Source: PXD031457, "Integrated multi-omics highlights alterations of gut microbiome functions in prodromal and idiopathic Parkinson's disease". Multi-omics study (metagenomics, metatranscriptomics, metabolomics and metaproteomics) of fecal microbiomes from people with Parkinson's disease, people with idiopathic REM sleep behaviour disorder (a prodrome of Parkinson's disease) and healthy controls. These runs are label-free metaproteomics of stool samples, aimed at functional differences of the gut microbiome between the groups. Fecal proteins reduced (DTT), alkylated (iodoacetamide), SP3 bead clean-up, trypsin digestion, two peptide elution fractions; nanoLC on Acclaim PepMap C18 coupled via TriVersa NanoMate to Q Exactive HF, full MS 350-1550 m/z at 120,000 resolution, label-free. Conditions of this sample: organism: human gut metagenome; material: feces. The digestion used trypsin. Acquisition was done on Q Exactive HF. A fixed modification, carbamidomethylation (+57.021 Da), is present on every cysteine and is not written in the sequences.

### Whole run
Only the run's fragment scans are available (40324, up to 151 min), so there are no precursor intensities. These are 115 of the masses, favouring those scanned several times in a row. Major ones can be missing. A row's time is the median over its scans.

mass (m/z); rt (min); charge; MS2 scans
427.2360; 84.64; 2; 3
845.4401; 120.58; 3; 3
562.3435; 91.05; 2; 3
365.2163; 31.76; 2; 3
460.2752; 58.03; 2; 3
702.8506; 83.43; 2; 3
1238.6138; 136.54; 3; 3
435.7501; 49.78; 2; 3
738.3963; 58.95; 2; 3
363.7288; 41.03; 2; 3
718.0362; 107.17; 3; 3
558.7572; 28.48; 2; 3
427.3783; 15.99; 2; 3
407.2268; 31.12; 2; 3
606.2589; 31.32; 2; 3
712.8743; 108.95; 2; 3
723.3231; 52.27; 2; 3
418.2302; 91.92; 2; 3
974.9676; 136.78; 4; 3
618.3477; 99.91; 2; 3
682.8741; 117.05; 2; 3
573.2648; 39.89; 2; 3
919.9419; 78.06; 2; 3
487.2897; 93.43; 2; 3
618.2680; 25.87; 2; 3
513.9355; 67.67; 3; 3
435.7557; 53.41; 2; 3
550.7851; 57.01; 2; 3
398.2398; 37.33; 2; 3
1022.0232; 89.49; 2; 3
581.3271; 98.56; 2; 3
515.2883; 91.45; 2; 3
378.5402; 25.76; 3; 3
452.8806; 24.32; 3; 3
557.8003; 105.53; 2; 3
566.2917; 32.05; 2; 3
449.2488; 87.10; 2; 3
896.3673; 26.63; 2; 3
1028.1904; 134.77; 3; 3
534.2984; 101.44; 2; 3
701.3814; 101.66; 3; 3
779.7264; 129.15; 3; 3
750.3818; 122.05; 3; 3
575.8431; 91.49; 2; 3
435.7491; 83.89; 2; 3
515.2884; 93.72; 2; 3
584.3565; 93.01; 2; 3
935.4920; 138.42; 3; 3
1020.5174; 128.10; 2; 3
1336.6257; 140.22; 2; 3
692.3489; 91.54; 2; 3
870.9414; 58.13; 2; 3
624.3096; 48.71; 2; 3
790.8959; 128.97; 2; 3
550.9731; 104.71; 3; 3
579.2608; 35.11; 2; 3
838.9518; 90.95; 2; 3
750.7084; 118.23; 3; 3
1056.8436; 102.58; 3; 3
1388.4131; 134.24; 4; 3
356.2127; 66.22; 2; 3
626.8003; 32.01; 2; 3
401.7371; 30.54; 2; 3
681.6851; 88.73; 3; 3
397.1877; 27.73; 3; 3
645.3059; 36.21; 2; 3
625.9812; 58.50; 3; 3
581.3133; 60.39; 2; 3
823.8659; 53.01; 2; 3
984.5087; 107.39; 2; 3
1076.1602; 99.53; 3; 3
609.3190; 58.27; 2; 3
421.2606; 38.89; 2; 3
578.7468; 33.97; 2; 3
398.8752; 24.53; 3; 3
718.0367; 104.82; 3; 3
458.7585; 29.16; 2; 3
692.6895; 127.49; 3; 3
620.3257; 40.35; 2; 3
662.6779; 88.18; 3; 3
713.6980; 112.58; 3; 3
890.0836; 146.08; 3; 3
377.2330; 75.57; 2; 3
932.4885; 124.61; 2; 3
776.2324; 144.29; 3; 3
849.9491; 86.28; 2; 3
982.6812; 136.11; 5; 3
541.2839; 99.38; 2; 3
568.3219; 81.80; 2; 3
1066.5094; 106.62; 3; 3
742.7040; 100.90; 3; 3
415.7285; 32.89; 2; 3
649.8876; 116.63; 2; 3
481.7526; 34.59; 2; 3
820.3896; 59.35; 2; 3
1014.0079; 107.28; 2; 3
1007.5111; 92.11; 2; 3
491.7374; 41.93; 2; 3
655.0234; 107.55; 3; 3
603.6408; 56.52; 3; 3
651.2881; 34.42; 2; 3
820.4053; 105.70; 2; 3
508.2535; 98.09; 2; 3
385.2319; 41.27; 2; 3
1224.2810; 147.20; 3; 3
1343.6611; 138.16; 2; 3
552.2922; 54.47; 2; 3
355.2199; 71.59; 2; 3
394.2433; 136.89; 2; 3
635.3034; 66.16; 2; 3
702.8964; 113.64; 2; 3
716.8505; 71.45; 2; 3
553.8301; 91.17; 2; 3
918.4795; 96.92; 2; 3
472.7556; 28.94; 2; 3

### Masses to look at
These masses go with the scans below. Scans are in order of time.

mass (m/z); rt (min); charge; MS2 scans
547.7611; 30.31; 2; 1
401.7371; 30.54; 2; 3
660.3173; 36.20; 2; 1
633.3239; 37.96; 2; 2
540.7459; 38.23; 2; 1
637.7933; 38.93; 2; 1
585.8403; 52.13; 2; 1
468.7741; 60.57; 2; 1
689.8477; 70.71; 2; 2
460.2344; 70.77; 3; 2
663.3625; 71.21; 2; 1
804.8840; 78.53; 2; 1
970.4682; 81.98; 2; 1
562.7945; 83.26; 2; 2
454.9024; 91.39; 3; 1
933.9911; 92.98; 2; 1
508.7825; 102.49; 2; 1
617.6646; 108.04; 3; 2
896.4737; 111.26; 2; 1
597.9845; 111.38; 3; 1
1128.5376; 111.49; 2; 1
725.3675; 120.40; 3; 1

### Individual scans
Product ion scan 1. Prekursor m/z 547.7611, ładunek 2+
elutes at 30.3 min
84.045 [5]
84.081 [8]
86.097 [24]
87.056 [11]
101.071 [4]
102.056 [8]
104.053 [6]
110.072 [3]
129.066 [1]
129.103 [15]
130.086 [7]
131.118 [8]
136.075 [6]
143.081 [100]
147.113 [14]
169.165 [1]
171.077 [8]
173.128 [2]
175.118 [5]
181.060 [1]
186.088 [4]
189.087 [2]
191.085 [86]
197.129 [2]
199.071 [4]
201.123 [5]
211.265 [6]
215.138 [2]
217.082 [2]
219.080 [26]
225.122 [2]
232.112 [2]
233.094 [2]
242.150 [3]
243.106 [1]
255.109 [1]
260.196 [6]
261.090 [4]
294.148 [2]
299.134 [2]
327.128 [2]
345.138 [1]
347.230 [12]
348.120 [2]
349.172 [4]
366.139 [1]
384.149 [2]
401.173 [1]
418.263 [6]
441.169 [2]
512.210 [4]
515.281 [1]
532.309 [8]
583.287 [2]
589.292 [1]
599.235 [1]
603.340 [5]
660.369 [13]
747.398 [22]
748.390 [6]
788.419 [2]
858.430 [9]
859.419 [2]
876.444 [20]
Peak annotations: 84.05 imm E-H2O, 84.08 imm K-NH3, 86.10 imm L/I, 87.06 imm N, 101.07 GA-CO internal, 102.06 imm E, 104.05 imm M, 129.07 GA internal, 129.10 y1-H2O, 130.09 y1-NH3, 147.11 y1, 173.13 SL-CO internal, 186.09 AN internal, 189.09 ES-CO internal, 191.09 a2, 199.07 ES-H2O internal, 201.12 SL internal, 217.08 ES internal, 219.08 b2, 233.09 ME-CO internal, 243.11 GAN internal, 260.20 y2, 261.09 ME internal, 345.14 ESGA internal, 347.23 y3, 348.12 b3, 418.26 y4, 515.28 y5-NH3, 532.31 y5, 603.34 y6, 660.37 y7, 747.40 y8, 748.39 y8 iso1, 858.43 y9-H2O, 859.42 y9-NH3, 876.44 y9
What it could be: {"SMESGANASLK": "almost certain, 99%"}

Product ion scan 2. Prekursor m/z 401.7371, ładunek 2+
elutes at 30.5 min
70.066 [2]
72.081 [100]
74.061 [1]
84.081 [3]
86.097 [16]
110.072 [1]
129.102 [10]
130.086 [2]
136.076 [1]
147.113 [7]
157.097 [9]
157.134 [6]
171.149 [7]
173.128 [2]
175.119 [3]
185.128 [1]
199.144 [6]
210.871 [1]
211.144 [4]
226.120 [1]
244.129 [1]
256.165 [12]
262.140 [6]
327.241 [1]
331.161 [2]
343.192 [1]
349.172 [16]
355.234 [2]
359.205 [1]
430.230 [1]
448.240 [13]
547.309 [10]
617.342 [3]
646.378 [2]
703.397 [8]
Peak annotations: 72.08 imm V, 84.08 imm K-NH3, 129.10 a2, 130.09 y1-NH3, 147.11 y1, 157.10 b2, 171.15 VV-CO internal, 199.14 VV internal, 244.13 y2-H2O, 256.17 b3, 262.14 y2, 327.24 a4, 331.16 y3-H2O, 349.17 y3, 355.23 b4, 430.23 y4-H2O, 448.24 y4, 547.31 y5, 646.38 y6, 703.40 y7
What it could be: {"VGVVVSDK": "almost certain, 99%"}

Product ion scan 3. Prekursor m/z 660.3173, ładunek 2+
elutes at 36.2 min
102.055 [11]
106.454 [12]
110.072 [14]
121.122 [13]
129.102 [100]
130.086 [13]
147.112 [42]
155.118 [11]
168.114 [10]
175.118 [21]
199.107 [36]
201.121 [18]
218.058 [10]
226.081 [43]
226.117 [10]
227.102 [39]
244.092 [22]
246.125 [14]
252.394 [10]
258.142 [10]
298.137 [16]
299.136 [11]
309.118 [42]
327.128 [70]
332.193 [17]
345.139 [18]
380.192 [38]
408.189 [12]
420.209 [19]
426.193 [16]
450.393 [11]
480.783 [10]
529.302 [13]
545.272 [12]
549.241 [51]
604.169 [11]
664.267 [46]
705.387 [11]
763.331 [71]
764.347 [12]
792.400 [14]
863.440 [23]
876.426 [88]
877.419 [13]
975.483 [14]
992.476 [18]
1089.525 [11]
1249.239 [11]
Peak annotations: 102.06 a1, 129.10 y1-H2O, 130.09 y1-NH3, 147.11 y1, 201.12 TV internal, 218.06 GC internal, 226.08 b2-H2O, 244.09 b2, 258.14 y2-NH3, 327.13 b3-H2O, 332.19 y3, 345.14 b3, 426.19 b4-H2O, 549.24 y5, 664.27 y6, 763.33 y7, 764.35 y7 iso1, 876.43 y8, 877.42 y8 iso1, 975.48 y9
What it could be: {"ENTVIVDGCGQK": "almost certain, 99%"}

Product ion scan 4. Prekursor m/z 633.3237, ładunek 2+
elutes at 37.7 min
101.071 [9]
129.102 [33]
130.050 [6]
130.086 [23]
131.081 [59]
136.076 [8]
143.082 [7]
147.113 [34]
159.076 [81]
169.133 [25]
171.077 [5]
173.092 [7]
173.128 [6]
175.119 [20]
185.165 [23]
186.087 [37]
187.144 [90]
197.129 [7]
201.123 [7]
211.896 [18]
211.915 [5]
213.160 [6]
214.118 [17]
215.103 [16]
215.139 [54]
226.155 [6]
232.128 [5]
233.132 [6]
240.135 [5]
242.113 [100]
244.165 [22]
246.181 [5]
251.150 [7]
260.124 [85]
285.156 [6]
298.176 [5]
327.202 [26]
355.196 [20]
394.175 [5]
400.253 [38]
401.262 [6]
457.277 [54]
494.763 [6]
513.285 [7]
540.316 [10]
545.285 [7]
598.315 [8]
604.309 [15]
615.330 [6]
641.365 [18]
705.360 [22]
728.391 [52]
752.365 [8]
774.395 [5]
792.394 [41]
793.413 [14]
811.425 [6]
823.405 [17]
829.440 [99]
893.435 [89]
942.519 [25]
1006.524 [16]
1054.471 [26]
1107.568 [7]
Peak annotations: 129.10 y1-H2O, 130.09 y1-NH3, 131.08 a2, 147.11 y1, 159.08 b2, 173.09 AT internal, 187.14 TL-CO internal, 197.13 TL-H2O internal, 215.14 TL internal, 232.13 a3, 242.11 b3-H2O, 246.18 y2, 260.12 b3, 355.20 b4-H2O, 400.25 y4, 401.26 y4 iso1, 457.28 y5, 494.76 y10-H2O 2+, 540.32 y6-CH4SO, 545.29 y11-H2O 2+, 604.31 y6, 641.37 y7-CH4SO, 705.36 y7, 728.39 y8-CH4SO, 792.39 y8, 829.44 y9-CH4SO, 893.44 y9, 942.52 y10-CH4SO, 1006.52 y10, 1107.57 y11
What it could be: {"SATLTSTM(+15.99)GPGVK": "almost certain, 99%"}

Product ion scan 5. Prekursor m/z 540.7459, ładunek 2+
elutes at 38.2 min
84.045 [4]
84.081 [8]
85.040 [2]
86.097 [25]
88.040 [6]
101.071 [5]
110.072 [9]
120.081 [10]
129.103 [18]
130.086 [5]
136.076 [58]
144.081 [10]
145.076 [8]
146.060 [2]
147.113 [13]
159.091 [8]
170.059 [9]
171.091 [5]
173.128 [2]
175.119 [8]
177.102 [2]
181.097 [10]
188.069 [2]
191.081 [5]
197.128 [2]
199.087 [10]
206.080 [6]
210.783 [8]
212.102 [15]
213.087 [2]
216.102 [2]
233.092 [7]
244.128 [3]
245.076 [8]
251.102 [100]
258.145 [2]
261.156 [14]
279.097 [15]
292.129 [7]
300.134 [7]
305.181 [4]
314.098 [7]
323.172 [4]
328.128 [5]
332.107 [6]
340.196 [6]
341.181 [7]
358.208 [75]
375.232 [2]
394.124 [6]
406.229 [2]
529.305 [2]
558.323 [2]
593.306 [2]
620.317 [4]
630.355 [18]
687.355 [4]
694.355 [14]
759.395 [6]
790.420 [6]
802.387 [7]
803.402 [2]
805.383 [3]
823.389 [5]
Peak annotations: 84.05 imm E-H2O, 84.08 imm K-NH3, 86.10 imm L/I, 88.04 a1, 129.10 y1-H2O, 130.09 y1-NH3, 136.08 imm Y, 147.11 y1, 212.10 PN internal, 244.13 y2-NH3, 245.08 DE internal, 251.10 a2, 261.16 y2, 279.10 b2, 314.10 DES-H2O internal, 332.11 DES internal, 340.20 y3-H2O, 341.18 y3-NH3, 358.21 y3, 394.12 b3, 558.32 y5, 802.39 y7, 803.40 y7 iso1
What it could be: {"DYDESIPNK": "almost certain, 99%"}

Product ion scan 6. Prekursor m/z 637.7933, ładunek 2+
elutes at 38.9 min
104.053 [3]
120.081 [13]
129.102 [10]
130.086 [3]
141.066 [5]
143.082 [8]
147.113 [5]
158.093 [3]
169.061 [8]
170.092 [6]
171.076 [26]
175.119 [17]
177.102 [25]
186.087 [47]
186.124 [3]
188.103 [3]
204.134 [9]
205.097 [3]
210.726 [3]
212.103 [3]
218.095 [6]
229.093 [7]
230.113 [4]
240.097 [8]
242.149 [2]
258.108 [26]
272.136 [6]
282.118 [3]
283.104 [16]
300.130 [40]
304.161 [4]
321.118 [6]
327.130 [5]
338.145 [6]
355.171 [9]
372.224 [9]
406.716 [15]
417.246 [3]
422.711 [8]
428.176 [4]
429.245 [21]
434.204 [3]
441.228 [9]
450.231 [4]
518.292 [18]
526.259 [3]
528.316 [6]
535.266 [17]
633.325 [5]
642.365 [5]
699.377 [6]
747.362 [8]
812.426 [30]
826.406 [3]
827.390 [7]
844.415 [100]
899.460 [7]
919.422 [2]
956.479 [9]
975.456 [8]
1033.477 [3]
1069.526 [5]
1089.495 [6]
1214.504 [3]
Peak annotations: 104.05 imm M, 158.09 a2, 169.06 b2-NH3, 175.12 y1, 186.09 b2, 212.10 PN internal, 229.09 NN internal, 272.14 a3, 282.12 b3-H2O, 283.10 b3-NH3, 300.13 b3, 304.16 y2, 327.13 PND internal, 417.25 y3, 422.71 y7 2+, 428.18 PNDT internal, 518.29 y4, 633.33 y5, 747.36 y6, 826.41 y7-H2O, 827.39 y7-NH3, 844.42 y7, 975.46 y8, 1089.50 y9
What it could be: {"ANNMPNDTIER": "almost certain, 99%"}

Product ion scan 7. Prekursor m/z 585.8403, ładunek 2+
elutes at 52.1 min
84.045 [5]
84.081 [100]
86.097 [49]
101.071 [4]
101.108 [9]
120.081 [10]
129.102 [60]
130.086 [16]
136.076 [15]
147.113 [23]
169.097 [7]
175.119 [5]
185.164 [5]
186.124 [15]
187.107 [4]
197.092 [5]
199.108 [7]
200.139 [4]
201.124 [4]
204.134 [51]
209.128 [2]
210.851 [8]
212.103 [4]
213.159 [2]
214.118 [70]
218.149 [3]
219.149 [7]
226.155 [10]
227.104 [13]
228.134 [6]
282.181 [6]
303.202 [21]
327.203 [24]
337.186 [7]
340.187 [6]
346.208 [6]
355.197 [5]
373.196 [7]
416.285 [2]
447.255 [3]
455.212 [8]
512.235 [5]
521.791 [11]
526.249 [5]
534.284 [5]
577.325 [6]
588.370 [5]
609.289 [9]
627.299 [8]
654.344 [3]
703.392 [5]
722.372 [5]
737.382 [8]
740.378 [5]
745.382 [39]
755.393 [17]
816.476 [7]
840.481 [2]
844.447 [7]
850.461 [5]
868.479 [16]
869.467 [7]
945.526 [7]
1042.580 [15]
Peak annotations: 84.05 imm E-H2O, 84.08 imm K-NH3, 86.10 imm L/I, 101.11 a1, 129.10 y1-H2O, 130.09 y1-NH3, 147.11 y1, 186.12 y2-H2O, 187.11 y2-NH3, 204.13 y2, 209.13 b2-NH3, 226.16 b2, 303.20 y3, 327.20 a3, 337.19 b3-H2O, 340.19 PEL internal, 355.20 b3, 416.29 y4, 455.21 PELD internal, 521.79 y10 2+, 526.25 PELDA internal, 577.33 precursor-NH3 2+, 588.37 y6, 627.30 PELDAT internal, 654.34 b6, 703.39 y7, 737.38 b7-H2O, 755.39 b7, 816.48 y8, 840.48 a8, 850.46 b8-H2O, 868.48 b8, 945.53 y9, 1042.58 y10
What it could be: {"KPELDATIVGK": "almost certain, 99%"}

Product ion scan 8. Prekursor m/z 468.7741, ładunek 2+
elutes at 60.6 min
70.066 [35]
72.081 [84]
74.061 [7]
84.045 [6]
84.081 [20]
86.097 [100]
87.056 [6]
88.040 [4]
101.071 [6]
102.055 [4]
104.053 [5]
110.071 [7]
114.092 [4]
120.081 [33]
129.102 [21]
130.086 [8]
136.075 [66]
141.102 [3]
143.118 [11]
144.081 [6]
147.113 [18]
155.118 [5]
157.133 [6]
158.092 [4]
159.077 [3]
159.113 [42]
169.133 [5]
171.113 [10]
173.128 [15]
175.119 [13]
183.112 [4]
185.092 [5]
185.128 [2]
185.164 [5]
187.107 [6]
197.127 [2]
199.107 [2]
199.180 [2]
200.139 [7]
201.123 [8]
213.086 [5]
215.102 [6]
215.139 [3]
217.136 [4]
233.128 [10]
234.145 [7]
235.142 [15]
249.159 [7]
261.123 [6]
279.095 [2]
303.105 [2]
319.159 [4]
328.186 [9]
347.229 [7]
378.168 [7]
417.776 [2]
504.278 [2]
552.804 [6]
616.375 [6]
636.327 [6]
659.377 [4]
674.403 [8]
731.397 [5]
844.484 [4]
Peak annotations: 72.08 imm V, 84.08 imm K-NH3, 86.10 imm L/I, 88.04 imm D, 129.10 y1-H2O, 130.09 y1-NH3, 136.08 imm Y, 147.11 y1, 173.13 LS-CO internal, 183.11 LS-H2O internal, 187.11 DV-CO internal, 201.12 LS internal, 215.10 DV internal, 234.15 y2, 235.14 a2, 279.10 YD internal, 328.19 DVI internal, 347.23 y3, 378.17 b3, 674.40 y6
What it could be: {"VYDVILSK": "about even, 50%", "VYDVLISK": "about even, 50%"}

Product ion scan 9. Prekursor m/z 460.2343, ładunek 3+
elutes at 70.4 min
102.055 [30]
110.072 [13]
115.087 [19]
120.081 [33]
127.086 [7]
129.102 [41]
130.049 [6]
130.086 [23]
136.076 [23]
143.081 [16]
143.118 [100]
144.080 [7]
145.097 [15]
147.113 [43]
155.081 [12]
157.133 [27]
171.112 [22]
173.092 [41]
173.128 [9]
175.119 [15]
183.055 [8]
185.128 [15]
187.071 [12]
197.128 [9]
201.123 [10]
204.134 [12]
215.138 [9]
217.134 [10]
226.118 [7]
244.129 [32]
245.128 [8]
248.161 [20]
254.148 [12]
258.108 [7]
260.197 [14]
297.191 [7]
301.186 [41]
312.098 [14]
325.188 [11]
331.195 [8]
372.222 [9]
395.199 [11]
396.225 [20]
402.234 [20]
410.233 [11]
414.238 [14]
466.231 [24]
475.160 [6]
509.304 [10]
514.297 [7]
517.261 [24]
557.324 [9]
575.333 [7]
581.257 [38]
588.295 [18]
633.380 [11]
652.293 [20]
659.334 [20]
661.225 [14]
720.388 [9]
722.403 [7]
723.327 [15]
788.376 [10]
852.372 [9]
Peak annotations: 102.06 imm E, 129.10 y1-H2O, 130.09 y1-NH3, 143.12 a2, 147.11 y1, 171.11 b2, 226.12 TAA-H2O internal, 244.13 TAA internal, 245.13 TAA internal iso1, 248.16 y2, 254.15 b3-H2O, 258.11 AAD internal, 325.19 b4-H2O, 331.20 y3-CH4SO, 395.20 y3, 396.23 b5-H2O, 402.23 y4-CH4SO, 414.24 b5, 466.23 y4, 509.30 b6-H2O, 517.26 y5-CH4SO, 581.26 y5, 588.30 y6-CH4SO, 652.29 y6, 659.33 y7-CH4SO, 723.33 y7, 788.38 y8-CH4SO, 852.37 y8
What it could be: {"GLTAAIEAADAM(+15.99)TK": "almost certain, 99%"}

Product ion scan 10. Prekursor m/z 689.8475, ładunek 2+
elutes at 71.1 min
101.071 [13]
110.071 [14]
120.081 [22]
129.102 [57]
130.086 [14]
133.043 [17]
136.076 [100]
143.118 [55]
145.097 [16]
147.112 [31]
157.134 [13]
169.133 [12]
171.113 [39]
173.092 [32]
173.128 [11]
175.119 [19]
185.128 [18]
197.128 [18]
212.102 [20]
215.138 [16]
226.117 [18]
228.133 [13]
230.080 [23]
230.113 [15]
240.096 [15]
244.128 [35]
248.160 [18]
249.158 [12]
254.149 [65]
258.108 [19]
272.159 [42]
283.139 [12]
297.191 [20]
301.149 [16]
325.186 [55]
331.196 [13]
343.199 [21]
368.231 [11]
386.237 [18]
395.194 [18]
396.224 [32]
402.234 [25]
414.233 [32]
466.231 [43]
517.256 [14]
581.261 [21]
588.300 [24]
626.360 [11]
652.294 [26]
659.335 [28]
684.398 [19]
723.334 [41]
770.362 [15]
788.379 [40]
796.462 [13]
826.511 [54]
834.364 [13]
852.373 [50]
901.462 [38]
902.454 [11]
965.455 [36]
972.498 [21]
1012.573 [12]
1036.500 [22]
The same neutral mass as scan 9, at another charge. Shared peaks include scan 9's y1, y2, y3, y4, y5, y6, y7 and y8.
Peak annotations: 129.10 y1-H2O, 130.09 y1-NH3, 143.12 a2, 145.10 TA-CO internal, 147.11 y1, 157.13 AI-CO internal, 171.11 b2, 173.09 TA internal, 185.13 AI internal, 197.13 LT-H2O internal, 215.14 LT internal, 226.12 TAA-H2O internal, 244.13 TAA internal, 248.16 y2, 254.15 b3-H2O, 258.11 AAD internal, 272.16 b3, 325.19 b4-H2O, 331.20 y3-CH4SO, 343.20 b4, 386.24 a5, 395.19 y3, 396.22 b5-H2O, 402.23 y4-CH4SO, 414.23 b5, 466.23 y4, 517.26 y5-CH4SO, 581.26 y5, 588.30 y6-CH4SO, 652.29 y6, 659.34 y7-CH4SO, 723.33 y7, 788.38 y8-CH4SO, 834.36 y8-H2O, 852.37 y8, 901.46 y9-CH4SO, 902.45 y9-CH4SO iso1, 965.46 y9, 972.50 y10-CH4SO, 1036.50 y10
What it could be: {"GLTAAIEAADAM(+15.99)TK": "almost certain, 99%"}

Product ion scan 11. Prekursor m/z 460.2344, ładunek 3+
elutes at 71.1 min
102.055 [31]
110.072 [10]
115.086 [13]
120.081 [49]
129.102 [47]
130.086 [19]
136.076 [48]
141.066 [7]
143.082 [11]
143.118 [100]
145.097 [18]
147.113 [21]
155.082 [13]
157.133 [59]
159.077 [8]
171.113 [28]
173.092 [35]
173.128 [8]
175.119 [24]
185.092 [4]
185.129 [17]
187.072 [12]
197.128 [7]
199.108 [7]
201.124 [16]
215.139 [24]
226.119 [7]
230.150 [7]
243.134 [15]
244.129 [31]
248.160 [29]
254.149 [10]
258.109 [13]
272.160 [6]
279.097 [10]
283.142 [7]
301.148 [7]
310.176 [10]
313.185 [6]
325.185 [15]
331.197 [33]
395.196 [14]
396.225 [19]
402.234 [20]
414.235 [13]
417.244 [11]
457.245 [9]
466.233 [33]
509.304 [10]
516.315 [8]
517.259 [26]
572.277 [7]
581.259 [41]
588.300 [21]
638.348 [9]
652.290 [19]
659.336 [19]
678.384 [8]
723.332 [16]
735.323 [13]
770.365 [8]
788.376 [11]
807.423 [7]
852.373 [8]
The same precursor as scan 9. Shared peaks include scan 9's y1, y2, y3, y4, y5, y6, y7 and y8.
Peak annotations: 102.06 imm E, 129.10 y1-H2O, 130.09 y1-NH3, 143.12 a2, 147.11 y1, 171.11 b2, 226.12 TAA-H2O internal, 230.15 y2-H2O, 244.13 TAA internal, 248.16 y2, 254.15 b3-H2O, 258.11 AAD internal, 272.16 b3, 325.19 b4-H2O, 331.20 y3-CH4SO, 395.20 y3, 396.23 b5-H2O, 402.23 y4-CH4SO, 414.24 b5, 466.23 y4, 509.30 b6-H2O, 517.26 y5-CH4SO, 581.26 y5, 588.30 y6-CH4SO, 638.35 b7-H2O, 652.29 y6, 659.34 y7-CH4SO, 723.33 y7, 788.38 y8-CH4SO, 852.37 y8
What it could be: {"GLTAAIEAADAM(+15.99)TK": "almost certain, 99%"}

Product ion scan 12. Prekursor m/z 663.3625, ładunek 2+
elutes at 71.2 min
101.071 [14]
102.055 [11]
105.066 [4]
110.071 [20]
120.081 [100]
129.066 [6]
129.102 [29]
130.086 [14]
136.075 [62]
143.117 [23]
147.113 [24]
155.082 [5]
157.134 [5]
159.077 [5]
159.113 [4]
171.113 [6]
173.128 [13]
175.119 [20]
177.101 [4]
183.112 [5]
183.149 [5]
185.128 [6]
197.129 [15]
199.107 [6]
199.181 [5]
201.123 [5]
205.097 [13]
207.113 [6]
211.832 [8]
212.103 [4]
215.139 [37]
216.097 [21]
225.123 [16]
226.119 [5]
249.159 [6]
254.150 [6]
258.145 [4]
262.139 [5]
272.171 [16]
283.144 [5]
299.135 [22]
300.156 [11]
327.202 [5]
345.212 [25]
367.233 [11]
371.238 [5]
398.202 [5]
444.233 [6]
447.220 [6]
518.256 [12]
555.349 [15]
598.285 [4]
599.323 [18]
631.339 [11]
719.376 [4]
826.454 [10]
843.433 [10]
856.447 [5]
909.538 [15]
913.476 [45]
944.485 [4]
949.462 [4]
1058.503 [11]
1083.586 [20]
Peak annotations: nothing assigned
What it could be: none found

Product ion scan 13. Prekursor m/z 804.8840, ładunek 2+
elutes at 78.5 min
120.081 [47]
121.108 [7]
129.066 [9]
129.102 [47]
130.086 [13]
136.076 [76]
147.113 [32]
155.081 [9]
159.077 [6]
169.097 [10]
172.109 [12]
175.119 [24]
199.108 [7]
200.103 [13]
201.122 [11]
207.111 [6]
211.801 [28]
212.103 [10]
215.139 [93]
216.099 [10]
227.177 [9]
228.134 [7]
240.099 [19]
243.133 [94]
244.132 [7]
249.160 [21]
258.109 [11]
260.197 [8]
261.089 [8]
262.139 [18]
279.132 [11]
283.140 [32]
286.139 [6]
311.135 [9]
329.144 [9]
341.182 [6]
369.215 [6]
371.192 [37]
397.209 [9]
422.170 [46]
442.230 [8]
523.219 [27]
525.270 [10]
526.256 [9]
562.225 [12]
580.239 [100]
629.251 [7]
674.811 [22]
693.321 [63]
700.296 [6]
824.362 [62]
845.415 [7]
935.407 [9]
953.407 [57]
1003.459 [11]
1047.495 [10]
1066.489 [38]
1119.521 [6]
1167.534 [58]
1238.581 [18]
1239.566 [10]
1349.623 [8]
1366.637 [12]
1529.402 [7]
Peak annotations: 129.10 y1-H2O, 130.09 y1-NH3, 147.11 y1, 159.08 GT internal, 172.11 QA-CO internal, 200.10 QA internal, 215.14 a2, 240.10 EQ-H2O internal, 243.13 b2, 244.13 y2-H2O, 258.11 EQ internal, 261.09 EM internal, 262.14 y2, 311.14 EQA-H2O internal, 329.14 EQA internal, 371.19 b3, 422.17 y3, 442.23 b4, 523.22 y4, 525.27 b5-H2O, 526.26 b5-NH3, 562.23 y5-H2O, 580.24 y5, 674.81 y12-H2O 2+, 693.32 y6, 824.36 y7, 953.41 y8, 1066.49 y9, 1167.53 y10, 1238.58 y11, 1239.57 y11 iso1, 1366.64 y12
What it could be: {"LEQATLEMLGTCDK": "almost certain, 99%"}

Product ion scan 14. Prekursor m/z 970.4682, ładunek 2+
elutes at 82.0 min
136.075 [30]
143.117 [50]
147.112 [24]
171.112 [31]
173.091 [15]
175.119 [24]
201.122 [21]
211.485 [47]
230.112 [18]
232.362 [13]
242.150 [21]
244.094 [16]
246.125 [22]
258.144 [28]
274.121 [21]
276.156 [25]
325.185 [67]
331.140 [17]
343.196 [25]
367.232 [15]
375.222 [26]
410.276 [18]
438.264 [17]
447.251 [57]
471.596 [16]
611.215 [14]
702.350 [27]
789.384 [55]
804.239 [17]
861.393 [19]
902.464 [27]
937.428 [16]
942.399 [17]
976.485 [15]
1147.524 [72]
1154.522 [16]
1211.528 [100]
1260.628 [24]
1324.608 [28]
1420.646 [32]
Peak annotations: 143.12 a2, 147.11 y1, 171.11 b2, 173.09 AT internal, 242.15 b3, 246.13 LC-CO internal, 258.14 y2-H2O, 274.12 LC internal, 276.16 y2, 325.19 b4-H2O, 331.14 CIG internal, 343.20 b4, 375.22 y3, 438.26 b5-H2O, 976.49 y9-CH4SO, 1147.52 y12-CH4SO, 1154.52 y11, 1211.53 y12, 1260.63 y13-CH4SO, 1324.61 y13, 1420.65 y14-CH4SO
What it could be: {"GLATLCIGGGM(+15.99)GCSTIVEK": "almost certain, 99%"}

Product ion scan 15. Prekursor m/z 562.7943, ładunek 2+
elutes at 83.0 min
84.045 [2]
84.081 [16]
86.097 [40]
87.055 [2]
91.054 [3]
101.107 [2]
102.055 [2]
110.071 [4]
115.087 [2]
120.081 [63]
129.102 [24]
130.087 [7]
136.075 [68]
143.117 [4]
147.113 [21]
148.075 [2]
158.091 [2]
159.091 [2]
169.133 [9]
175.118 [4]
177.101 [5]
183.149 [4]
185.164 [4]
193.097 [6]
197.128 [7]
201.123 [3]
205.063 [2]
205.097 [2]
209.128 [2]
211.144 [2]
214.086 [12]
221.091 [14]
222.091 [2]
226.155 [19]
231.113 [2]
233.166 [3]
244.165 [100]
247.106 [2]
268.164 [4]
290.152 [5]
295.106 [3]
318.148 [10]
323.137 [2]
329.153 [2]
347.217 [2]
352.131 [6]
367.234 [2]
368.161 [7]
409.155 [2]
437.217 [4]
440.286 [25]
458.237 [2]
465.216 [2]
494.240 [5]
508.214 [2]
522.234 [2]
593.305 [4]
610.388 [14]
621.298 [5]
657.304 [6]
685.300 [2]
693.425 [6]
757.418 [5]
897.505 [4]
Peak annotations: 84.08 imm K-NH3, 86.10 imm L/I, 101.11 imm K, 120.08 imm F, 129.10 y1-H2O, 130.09 y1-NH3, 136.08 imm Y, 147.11 y1, 169.13 PV-CO internal, 177.10 GF-CO internal, 183.15 IP-CO internal, 193.10 a2, 197.13 PV internal, 205.06 M(+15.99)G internal, 205.10 GF internal, 211.14 IP internal, 221.09 b2, 222.09 b2 iso1, 226.16 y2-H2O, 244.17 y2, 268.16 GIP internal, 295.11 FM(+15.99) internal, 318.15 M(+15.99)GI internal, 352.13 GFM(+15.99) internal, 367.23 GIPV internal, 368.16 b3, 409.16 GFM(+15.99)G internal, 440.29 y4, 465.22 FM(+15.99)GI internal, 508.21 b5-CH4SO, 610.39 y6, 621.30 b6-CH4SO, 657.30 a6, 685.30 b6, 693.43 y7-CH4SO, 757.42 y7, 897.51 y9-CH4SO
What it could be: {"YGFM(+15.99)GIPVPK": "almost certain, 99%"}

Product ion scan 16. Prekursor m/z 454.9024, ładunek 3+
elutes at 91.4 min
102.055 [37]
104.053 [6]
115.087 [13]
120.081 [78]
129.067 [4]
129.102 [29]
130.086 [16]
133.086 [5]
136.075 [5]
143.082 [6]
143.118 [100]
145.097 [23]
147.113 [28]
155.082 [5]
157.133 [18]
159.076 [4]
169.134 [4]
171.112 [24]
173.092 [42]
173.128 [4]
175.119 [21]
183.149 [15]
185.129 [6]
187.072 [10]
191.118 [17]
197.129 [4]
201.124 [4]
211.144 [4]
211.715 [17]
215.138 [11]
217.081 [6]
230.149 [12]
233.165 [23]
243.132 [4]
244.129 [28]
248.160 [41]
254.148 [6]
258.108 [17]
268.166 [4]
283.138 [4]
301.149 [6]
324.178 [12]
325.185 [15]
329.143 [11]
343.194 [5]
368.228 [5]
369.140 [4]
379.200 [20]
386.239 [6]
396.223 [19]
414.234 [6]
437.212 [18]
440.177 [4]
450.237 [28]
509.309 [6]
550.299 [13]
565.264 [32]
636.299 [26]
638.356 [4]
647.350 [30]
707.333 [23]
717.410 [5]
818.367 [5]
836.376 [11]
Compared with scan 10, this peptide measures about 16.00 Da lighter. Shared peaks include that scan's b2, b4, b5, y1 and y2. Moved by the same mass: that scan's y3 to 379.20, y4 to 450.24, y5 to 565.26, y6 to 636.30, y7 to 707.33.
Peak annotations: 102.06 imm E, 104.05 imm M, 115.09 AA-CO internal, 129.10 y1-H2O, 130.09 y1-NH3, 143.08 AA internal, 143.12 a2, 145.10 TA-CO internal, 147.11 y1, 155.08 TA-H2O internal, 157.13 AI-CO internal, 159.08 AD-CO internal, 171.11 b2, 173.09 TA internal, 185.13 AI internal, 187.07 AD internal, 197.13 LT-H2O internal, 215.14 LT internal, 230.15 y2-H2O, 243.13 IE internal, 244.13 TAA internal, 248.16 y2, 254.15 b3-H2O, 258.11 AAD internal, 283.14 y5 2+, 325.19 b4-H2O, 329.14 AADA internal, 343.19 b4, 379.20 y3, 386.24 a5, 396.22 b5-H2O, 414.23 b5, 450.24 y4, 509.31 b6-H2O, 565.26 y5, 636.30 y6, 638.36 b7-H2O, 707.33 y7, 818.37 y8-H2O, 836.38 y8
What it could be: {"GLTAAIEAADAMTK": "almost certain, 99%"}

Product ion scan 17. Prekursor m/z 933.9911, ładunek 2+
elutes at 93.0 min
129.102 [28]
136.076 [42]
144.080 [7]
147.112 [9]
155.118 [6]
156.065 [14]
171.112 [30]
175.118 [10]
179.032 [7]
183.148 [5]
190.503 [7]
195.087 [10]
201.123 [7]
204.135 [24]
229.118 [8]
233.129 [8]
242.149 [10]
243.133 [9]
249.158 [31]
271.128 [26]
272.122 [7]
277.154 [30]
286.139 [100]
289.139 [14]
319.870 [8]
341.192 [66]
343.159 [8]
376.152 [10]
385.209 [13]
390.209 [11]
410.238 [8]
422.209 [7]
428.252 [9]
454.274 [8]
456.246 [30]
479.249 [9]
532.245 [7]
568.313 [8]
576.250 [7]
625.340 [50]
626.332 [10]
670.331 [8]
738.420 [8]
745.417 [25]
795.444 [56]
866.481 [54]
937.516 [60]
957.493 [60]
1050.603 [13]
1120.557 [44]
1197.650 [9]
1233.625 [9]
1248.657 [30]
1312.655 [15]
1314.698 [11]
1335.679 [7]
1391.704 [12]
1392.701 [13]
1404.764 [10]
Peak annotations: 129.10 y1-H2O, 147.11 y1, 171.11 b2, 195.09 HG internal, 201.12 DL-CO internal, 204.14 y2, 229.12 DL internal, 242.15 AGI internal, 272.12 GVD internal, 286.14 b3, 341.19 y3, 376.15 DM(+15.99)L internal, 385.21 DLGV internal, 422.21 GNIH internal, 428.25 a5, 454.27 y4, 456.25 b5, 568.31 y5, 625.34 y6, 626.33 y6 iso1, 670.33 b7, 738.42 y7, 795.44 y8, 866.48 y9, 937.52 y10, 1050.60 y11, 1197.65 y12, 1248.66 y13-CH4SO, 1312.66 y13, 1404.76 y15-CH4SO
What it could be: {"VADLGVDM(+15.99)LAAGIGNIHGK": "almost certain, 99%"}

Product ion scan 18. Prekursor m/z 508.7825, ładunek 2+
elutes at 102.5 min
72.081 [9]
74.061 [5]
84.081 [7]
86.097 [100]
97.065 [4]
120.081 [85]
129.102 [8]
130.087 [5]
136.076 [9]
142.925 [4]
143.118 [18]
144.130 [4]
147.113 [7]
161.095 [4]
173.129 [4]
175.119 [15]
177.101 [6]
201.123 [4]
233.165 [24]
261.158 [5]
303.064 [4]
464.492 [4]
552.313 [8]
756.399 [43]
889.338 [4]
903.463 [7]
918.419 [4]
Peak annotations: nothing assigned
What it could be: unknown

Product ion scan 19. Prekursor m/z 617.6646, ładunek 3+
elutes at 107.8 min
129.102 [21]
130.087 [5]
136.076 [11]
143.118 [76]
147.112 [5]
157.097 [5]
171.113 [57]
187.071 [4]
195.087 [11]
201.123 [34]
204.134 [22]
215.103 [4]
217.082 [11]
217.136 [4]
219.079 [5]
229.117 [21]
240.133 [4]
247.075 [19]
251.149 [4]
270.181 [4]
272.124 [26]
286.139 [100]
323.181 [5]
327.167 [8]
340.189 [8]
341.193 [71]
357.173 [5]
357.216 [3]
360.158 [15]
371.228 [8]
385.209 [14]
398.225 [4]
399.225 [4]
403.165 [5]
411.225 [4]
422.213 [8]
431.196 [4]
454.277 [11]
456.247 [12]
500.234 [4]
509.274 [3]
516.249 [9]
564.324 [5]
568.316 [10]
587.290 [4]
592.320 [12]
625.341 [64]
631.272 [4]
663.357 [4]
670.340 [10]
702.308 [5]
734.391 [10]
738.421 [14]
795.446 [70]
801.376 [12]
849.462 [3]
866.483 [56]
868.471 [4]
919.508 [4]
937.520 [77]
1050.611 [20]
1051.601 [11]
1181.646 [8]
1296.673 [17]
Relative to scan 17, the neutral mass is about 16.00 Da lighter. Recurring here: that scan's y4, y5, y6, y7, y8, y9, y10 and y11. Moved by the same mass: scan 17's y12 to 1181.65, y13 to 1296.67.
Peak annotations: 129.10 y1-H2O, 130.09 y1-NH3, 143.12 a2, 147.11 y1, 157.10 GV internal, 171.11 b2, 187.07 AD internal, 195.09 HG internal, 201.12 DL-CO internal, 204.13 y2, 215.10 VD internal, 219.08 DM-CO internal, 229.12 DL internal, 247.08 DM internal, 251.15 IH internal, 270.18 LGV internal, 272.12 GVD internal, 286.14 b3, 323.18 y3-H2O, 341.19 y3, 357.17 ADLG internal, 360.16 DML internal, 371.23 a4, 385.21 DLGV internal, 398.23 y8 2+, 399.23 b4, 403.17 GVDM internal, 422.21 GNIH internal, 431.20 DMLA internal, 454.28 y4, 456.25 b5, 568.32 y5, 625.34 y6, 670.34 b7, 738.42 y7, 795.45 y8, 801.38 b8, 849.46 y9-NH3, 866.48 y9, 937.52 y10, 1050.61 y11, 1051.60 y11 iso1, 1181.65 y12, 1296.67 y13
What it could be: {"VADLGVDMLAAGIGNIHGK": "almost certain, 99%"}

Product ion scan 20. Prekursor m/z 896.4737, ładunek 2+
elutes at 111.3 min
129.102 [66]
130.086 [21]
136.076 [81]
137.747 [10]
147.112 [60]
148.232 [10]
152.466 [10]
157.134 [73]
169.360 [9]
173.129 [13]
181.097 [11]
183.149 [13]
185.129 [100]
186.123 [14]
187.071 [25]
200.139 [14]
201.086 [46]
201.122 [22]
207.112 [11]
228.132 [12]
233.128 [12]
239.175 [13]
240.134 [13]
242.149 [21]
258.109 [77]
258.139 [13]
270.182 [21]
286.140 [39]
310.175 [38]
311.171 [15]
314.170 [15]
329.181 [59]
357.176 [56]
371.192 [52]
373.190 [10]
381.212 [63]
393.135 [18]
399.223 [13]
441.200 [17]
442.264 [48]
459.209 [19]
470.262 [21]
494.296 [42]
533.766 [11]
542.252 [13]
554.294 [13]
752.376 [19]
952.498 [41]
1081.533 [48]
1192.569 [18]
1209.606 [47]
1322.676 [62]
Peak annotations: 129.10 y1-H2O, 130.09 y1-NH3, 136.08 imm Y, 147.11 y1, 157.13 a2, 173.13 SL-CO internal, 185.13 b2, 187.07 EG internal, 201.09 AE internal, 201.12 SL internal, 242.15 LQ internal, 258.11 QE internal, 270.18 GVL internal, 286.14 EGV internal, 310.18 y2, 314.17 b3, 357.18 AEGV internal, 371.19 b4, 381.21 y3, 399.22 EGVL internal, 442.26 a5, 459.21 ESLE internal, 470.26 b5, 494.30 y4, 752.38 y6, 952.50 y8, 1081.53 y9, 1192.57 y10-NH3, 1209.61 y10, 1322.68 y11
What it could be: {"IAEGVLQESLEEIAYK": "almost certain, 99%"}

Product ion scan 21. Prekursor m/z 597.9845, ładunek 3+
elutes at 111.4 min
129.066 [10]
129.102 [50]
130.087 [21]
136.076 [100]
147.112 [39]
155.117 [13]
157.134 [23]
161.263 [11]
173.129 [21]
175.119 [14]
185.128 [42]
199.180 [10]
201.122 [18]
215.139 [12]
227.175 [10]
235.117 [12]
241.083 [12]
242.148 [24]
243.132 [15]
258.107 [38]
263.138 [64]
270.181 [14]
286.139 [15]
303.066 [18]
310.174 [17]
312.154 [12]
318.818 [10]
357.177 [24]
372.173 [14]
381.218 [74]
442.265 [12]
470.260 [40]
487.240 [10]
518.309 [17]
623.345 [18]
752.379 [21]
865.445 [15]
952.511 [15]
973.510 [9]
The same neutral mass as scan 20, at another charge and at about the same time. Shared peaks include scan 20's b2, b5, y1, y2, y3, y6 and y8.
Peak annotations: 129.10 y1-H2O, 130.09 y1-NH3, 136.08 imm Y, 147.11 y1, 157.13 a2, 173.13 SL-CO internal, 185.13 b2, 201.12 SL internal, 215.14 LE-CO internal, 242.15 LQ internal, 243.13 LE internal, 258.11 QE internal, 270.18 GVL internal, 286.14 EGV internal, 310.17 y2, 357.18 AEGV internal, 372.17 LEE internal, 381.22 y3, 442.27 a5, 470.26 b5, 623.35 y5, 752.38 y6, 865.45 y7, 952.51 y8
What it could be: {"IAEGVLQESLEEIAYK": "almost certain, 99%"}

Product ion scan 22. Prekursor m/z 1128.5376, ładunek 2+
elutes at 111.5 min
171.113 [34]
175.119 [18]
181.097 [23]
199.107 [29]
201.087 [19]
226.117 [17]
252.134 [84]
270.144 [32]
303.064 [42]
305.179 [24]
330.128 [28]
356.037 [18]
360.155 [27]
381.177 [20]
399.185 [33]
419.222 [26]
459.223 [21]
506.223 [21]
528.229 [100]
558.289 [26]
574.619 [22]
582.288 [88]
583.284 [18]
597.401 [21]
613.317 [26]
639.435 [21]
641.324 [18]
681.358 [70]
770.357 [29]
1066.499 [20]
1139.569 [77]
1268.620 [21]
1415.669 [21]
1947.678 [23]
Peak annotations: 171.11 a2, 181.10 b2-H2O, 199.11 b2, 201.09 AE internal, 252.13 b3-H2O, 270.14 b3, 305.18 y3, 330.13 AEE internal, 360.16 PDF internal, 381.18 b4-H2O, 399.19 b4, 419.22 y4, 459.22 PDFV internal, 528.23 b5, 558.29 PDFVV internal, 582.29 y5, 583.28 y5 iso1, 613.32 a6, 641.32 b6, 681.36 y6, 770.36 b7, 1139.57 y10, 1268.62 y11, 1415.67 y12
What it could be: {"PTAEELEAFEPDFVVYNASK": "almost certain, 99%"}

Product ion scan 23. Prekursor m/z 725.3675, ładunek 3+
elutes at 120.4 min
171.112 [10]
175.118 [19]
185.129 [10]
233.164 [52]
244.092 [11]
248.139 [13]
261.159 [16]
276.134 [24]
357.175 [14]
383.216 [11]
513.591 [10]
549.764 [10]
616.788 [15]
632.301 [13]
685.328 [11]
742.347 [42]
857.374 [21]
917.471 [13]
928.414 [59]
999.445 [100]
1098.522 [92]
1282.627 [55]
Peak annotations: 171.11 VA internal, 175.12 y1, 185.13 AI internal, 233.16 a2, 244.09 GDA internal, 248.14 FQ-CO internal, 261.16 b2, 276.13 FQ internal, 357.18 GDAI internal, 383.22 y3, 549.76 y10 2+, 742.35 y6, 857.37 y7, 928.41 y8, 999.45 y9, 1098.52 y10, 1282.63 y12
What it could be: {"IFQFGDAIAIVAADTEEHAR": "highly likely, 90%"}

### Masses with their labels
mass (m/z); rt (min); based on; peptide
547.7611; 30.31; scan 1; SMESGANASLK
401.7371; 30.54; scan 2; VGVVVSDK
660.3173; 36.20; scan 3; ENTVIVDGCGQK
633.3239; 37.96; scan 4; SATLTSTM(+15.99)GPGVK
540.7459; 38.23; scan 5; DYDESIPNK
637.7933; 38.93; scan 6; ANNMPNDTIER
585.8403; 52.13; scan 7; KPELDATIVGK
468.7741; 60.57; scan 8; VYDVILSK (I or L uncertain)
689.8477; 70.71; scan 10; GLTAAIEAADAM(+15.99)TK
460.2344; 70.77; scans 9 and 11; GLTAAIEAADAM(+15.99)TK
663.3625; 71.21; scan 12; unknown
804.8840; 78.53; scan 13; LEQATLEMLGTCDK
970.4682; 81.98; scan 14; GLATLCIGGGM(+15.99)GCSTIVEK
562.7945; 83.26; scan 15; YGFM(+15.99)GIPVPK
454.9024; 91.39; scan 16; GLTAAIEAADAMTK
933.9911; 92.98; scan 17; VADLGVDM(+15.99)LAAGIGNIHGK
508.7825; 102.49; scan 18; unknown
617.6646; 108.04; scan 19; VADLGVDMLAAGIGNIHGK
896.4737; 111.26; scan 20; IAEGVLQESLEEIAYK
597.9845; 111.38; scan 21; IAEGVLQESLEEIAYK
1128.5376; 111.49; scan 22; PTAEELEAFEPDFVVYNASK
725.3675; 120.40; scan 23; IFQFGDAIAIVAADTEEHAR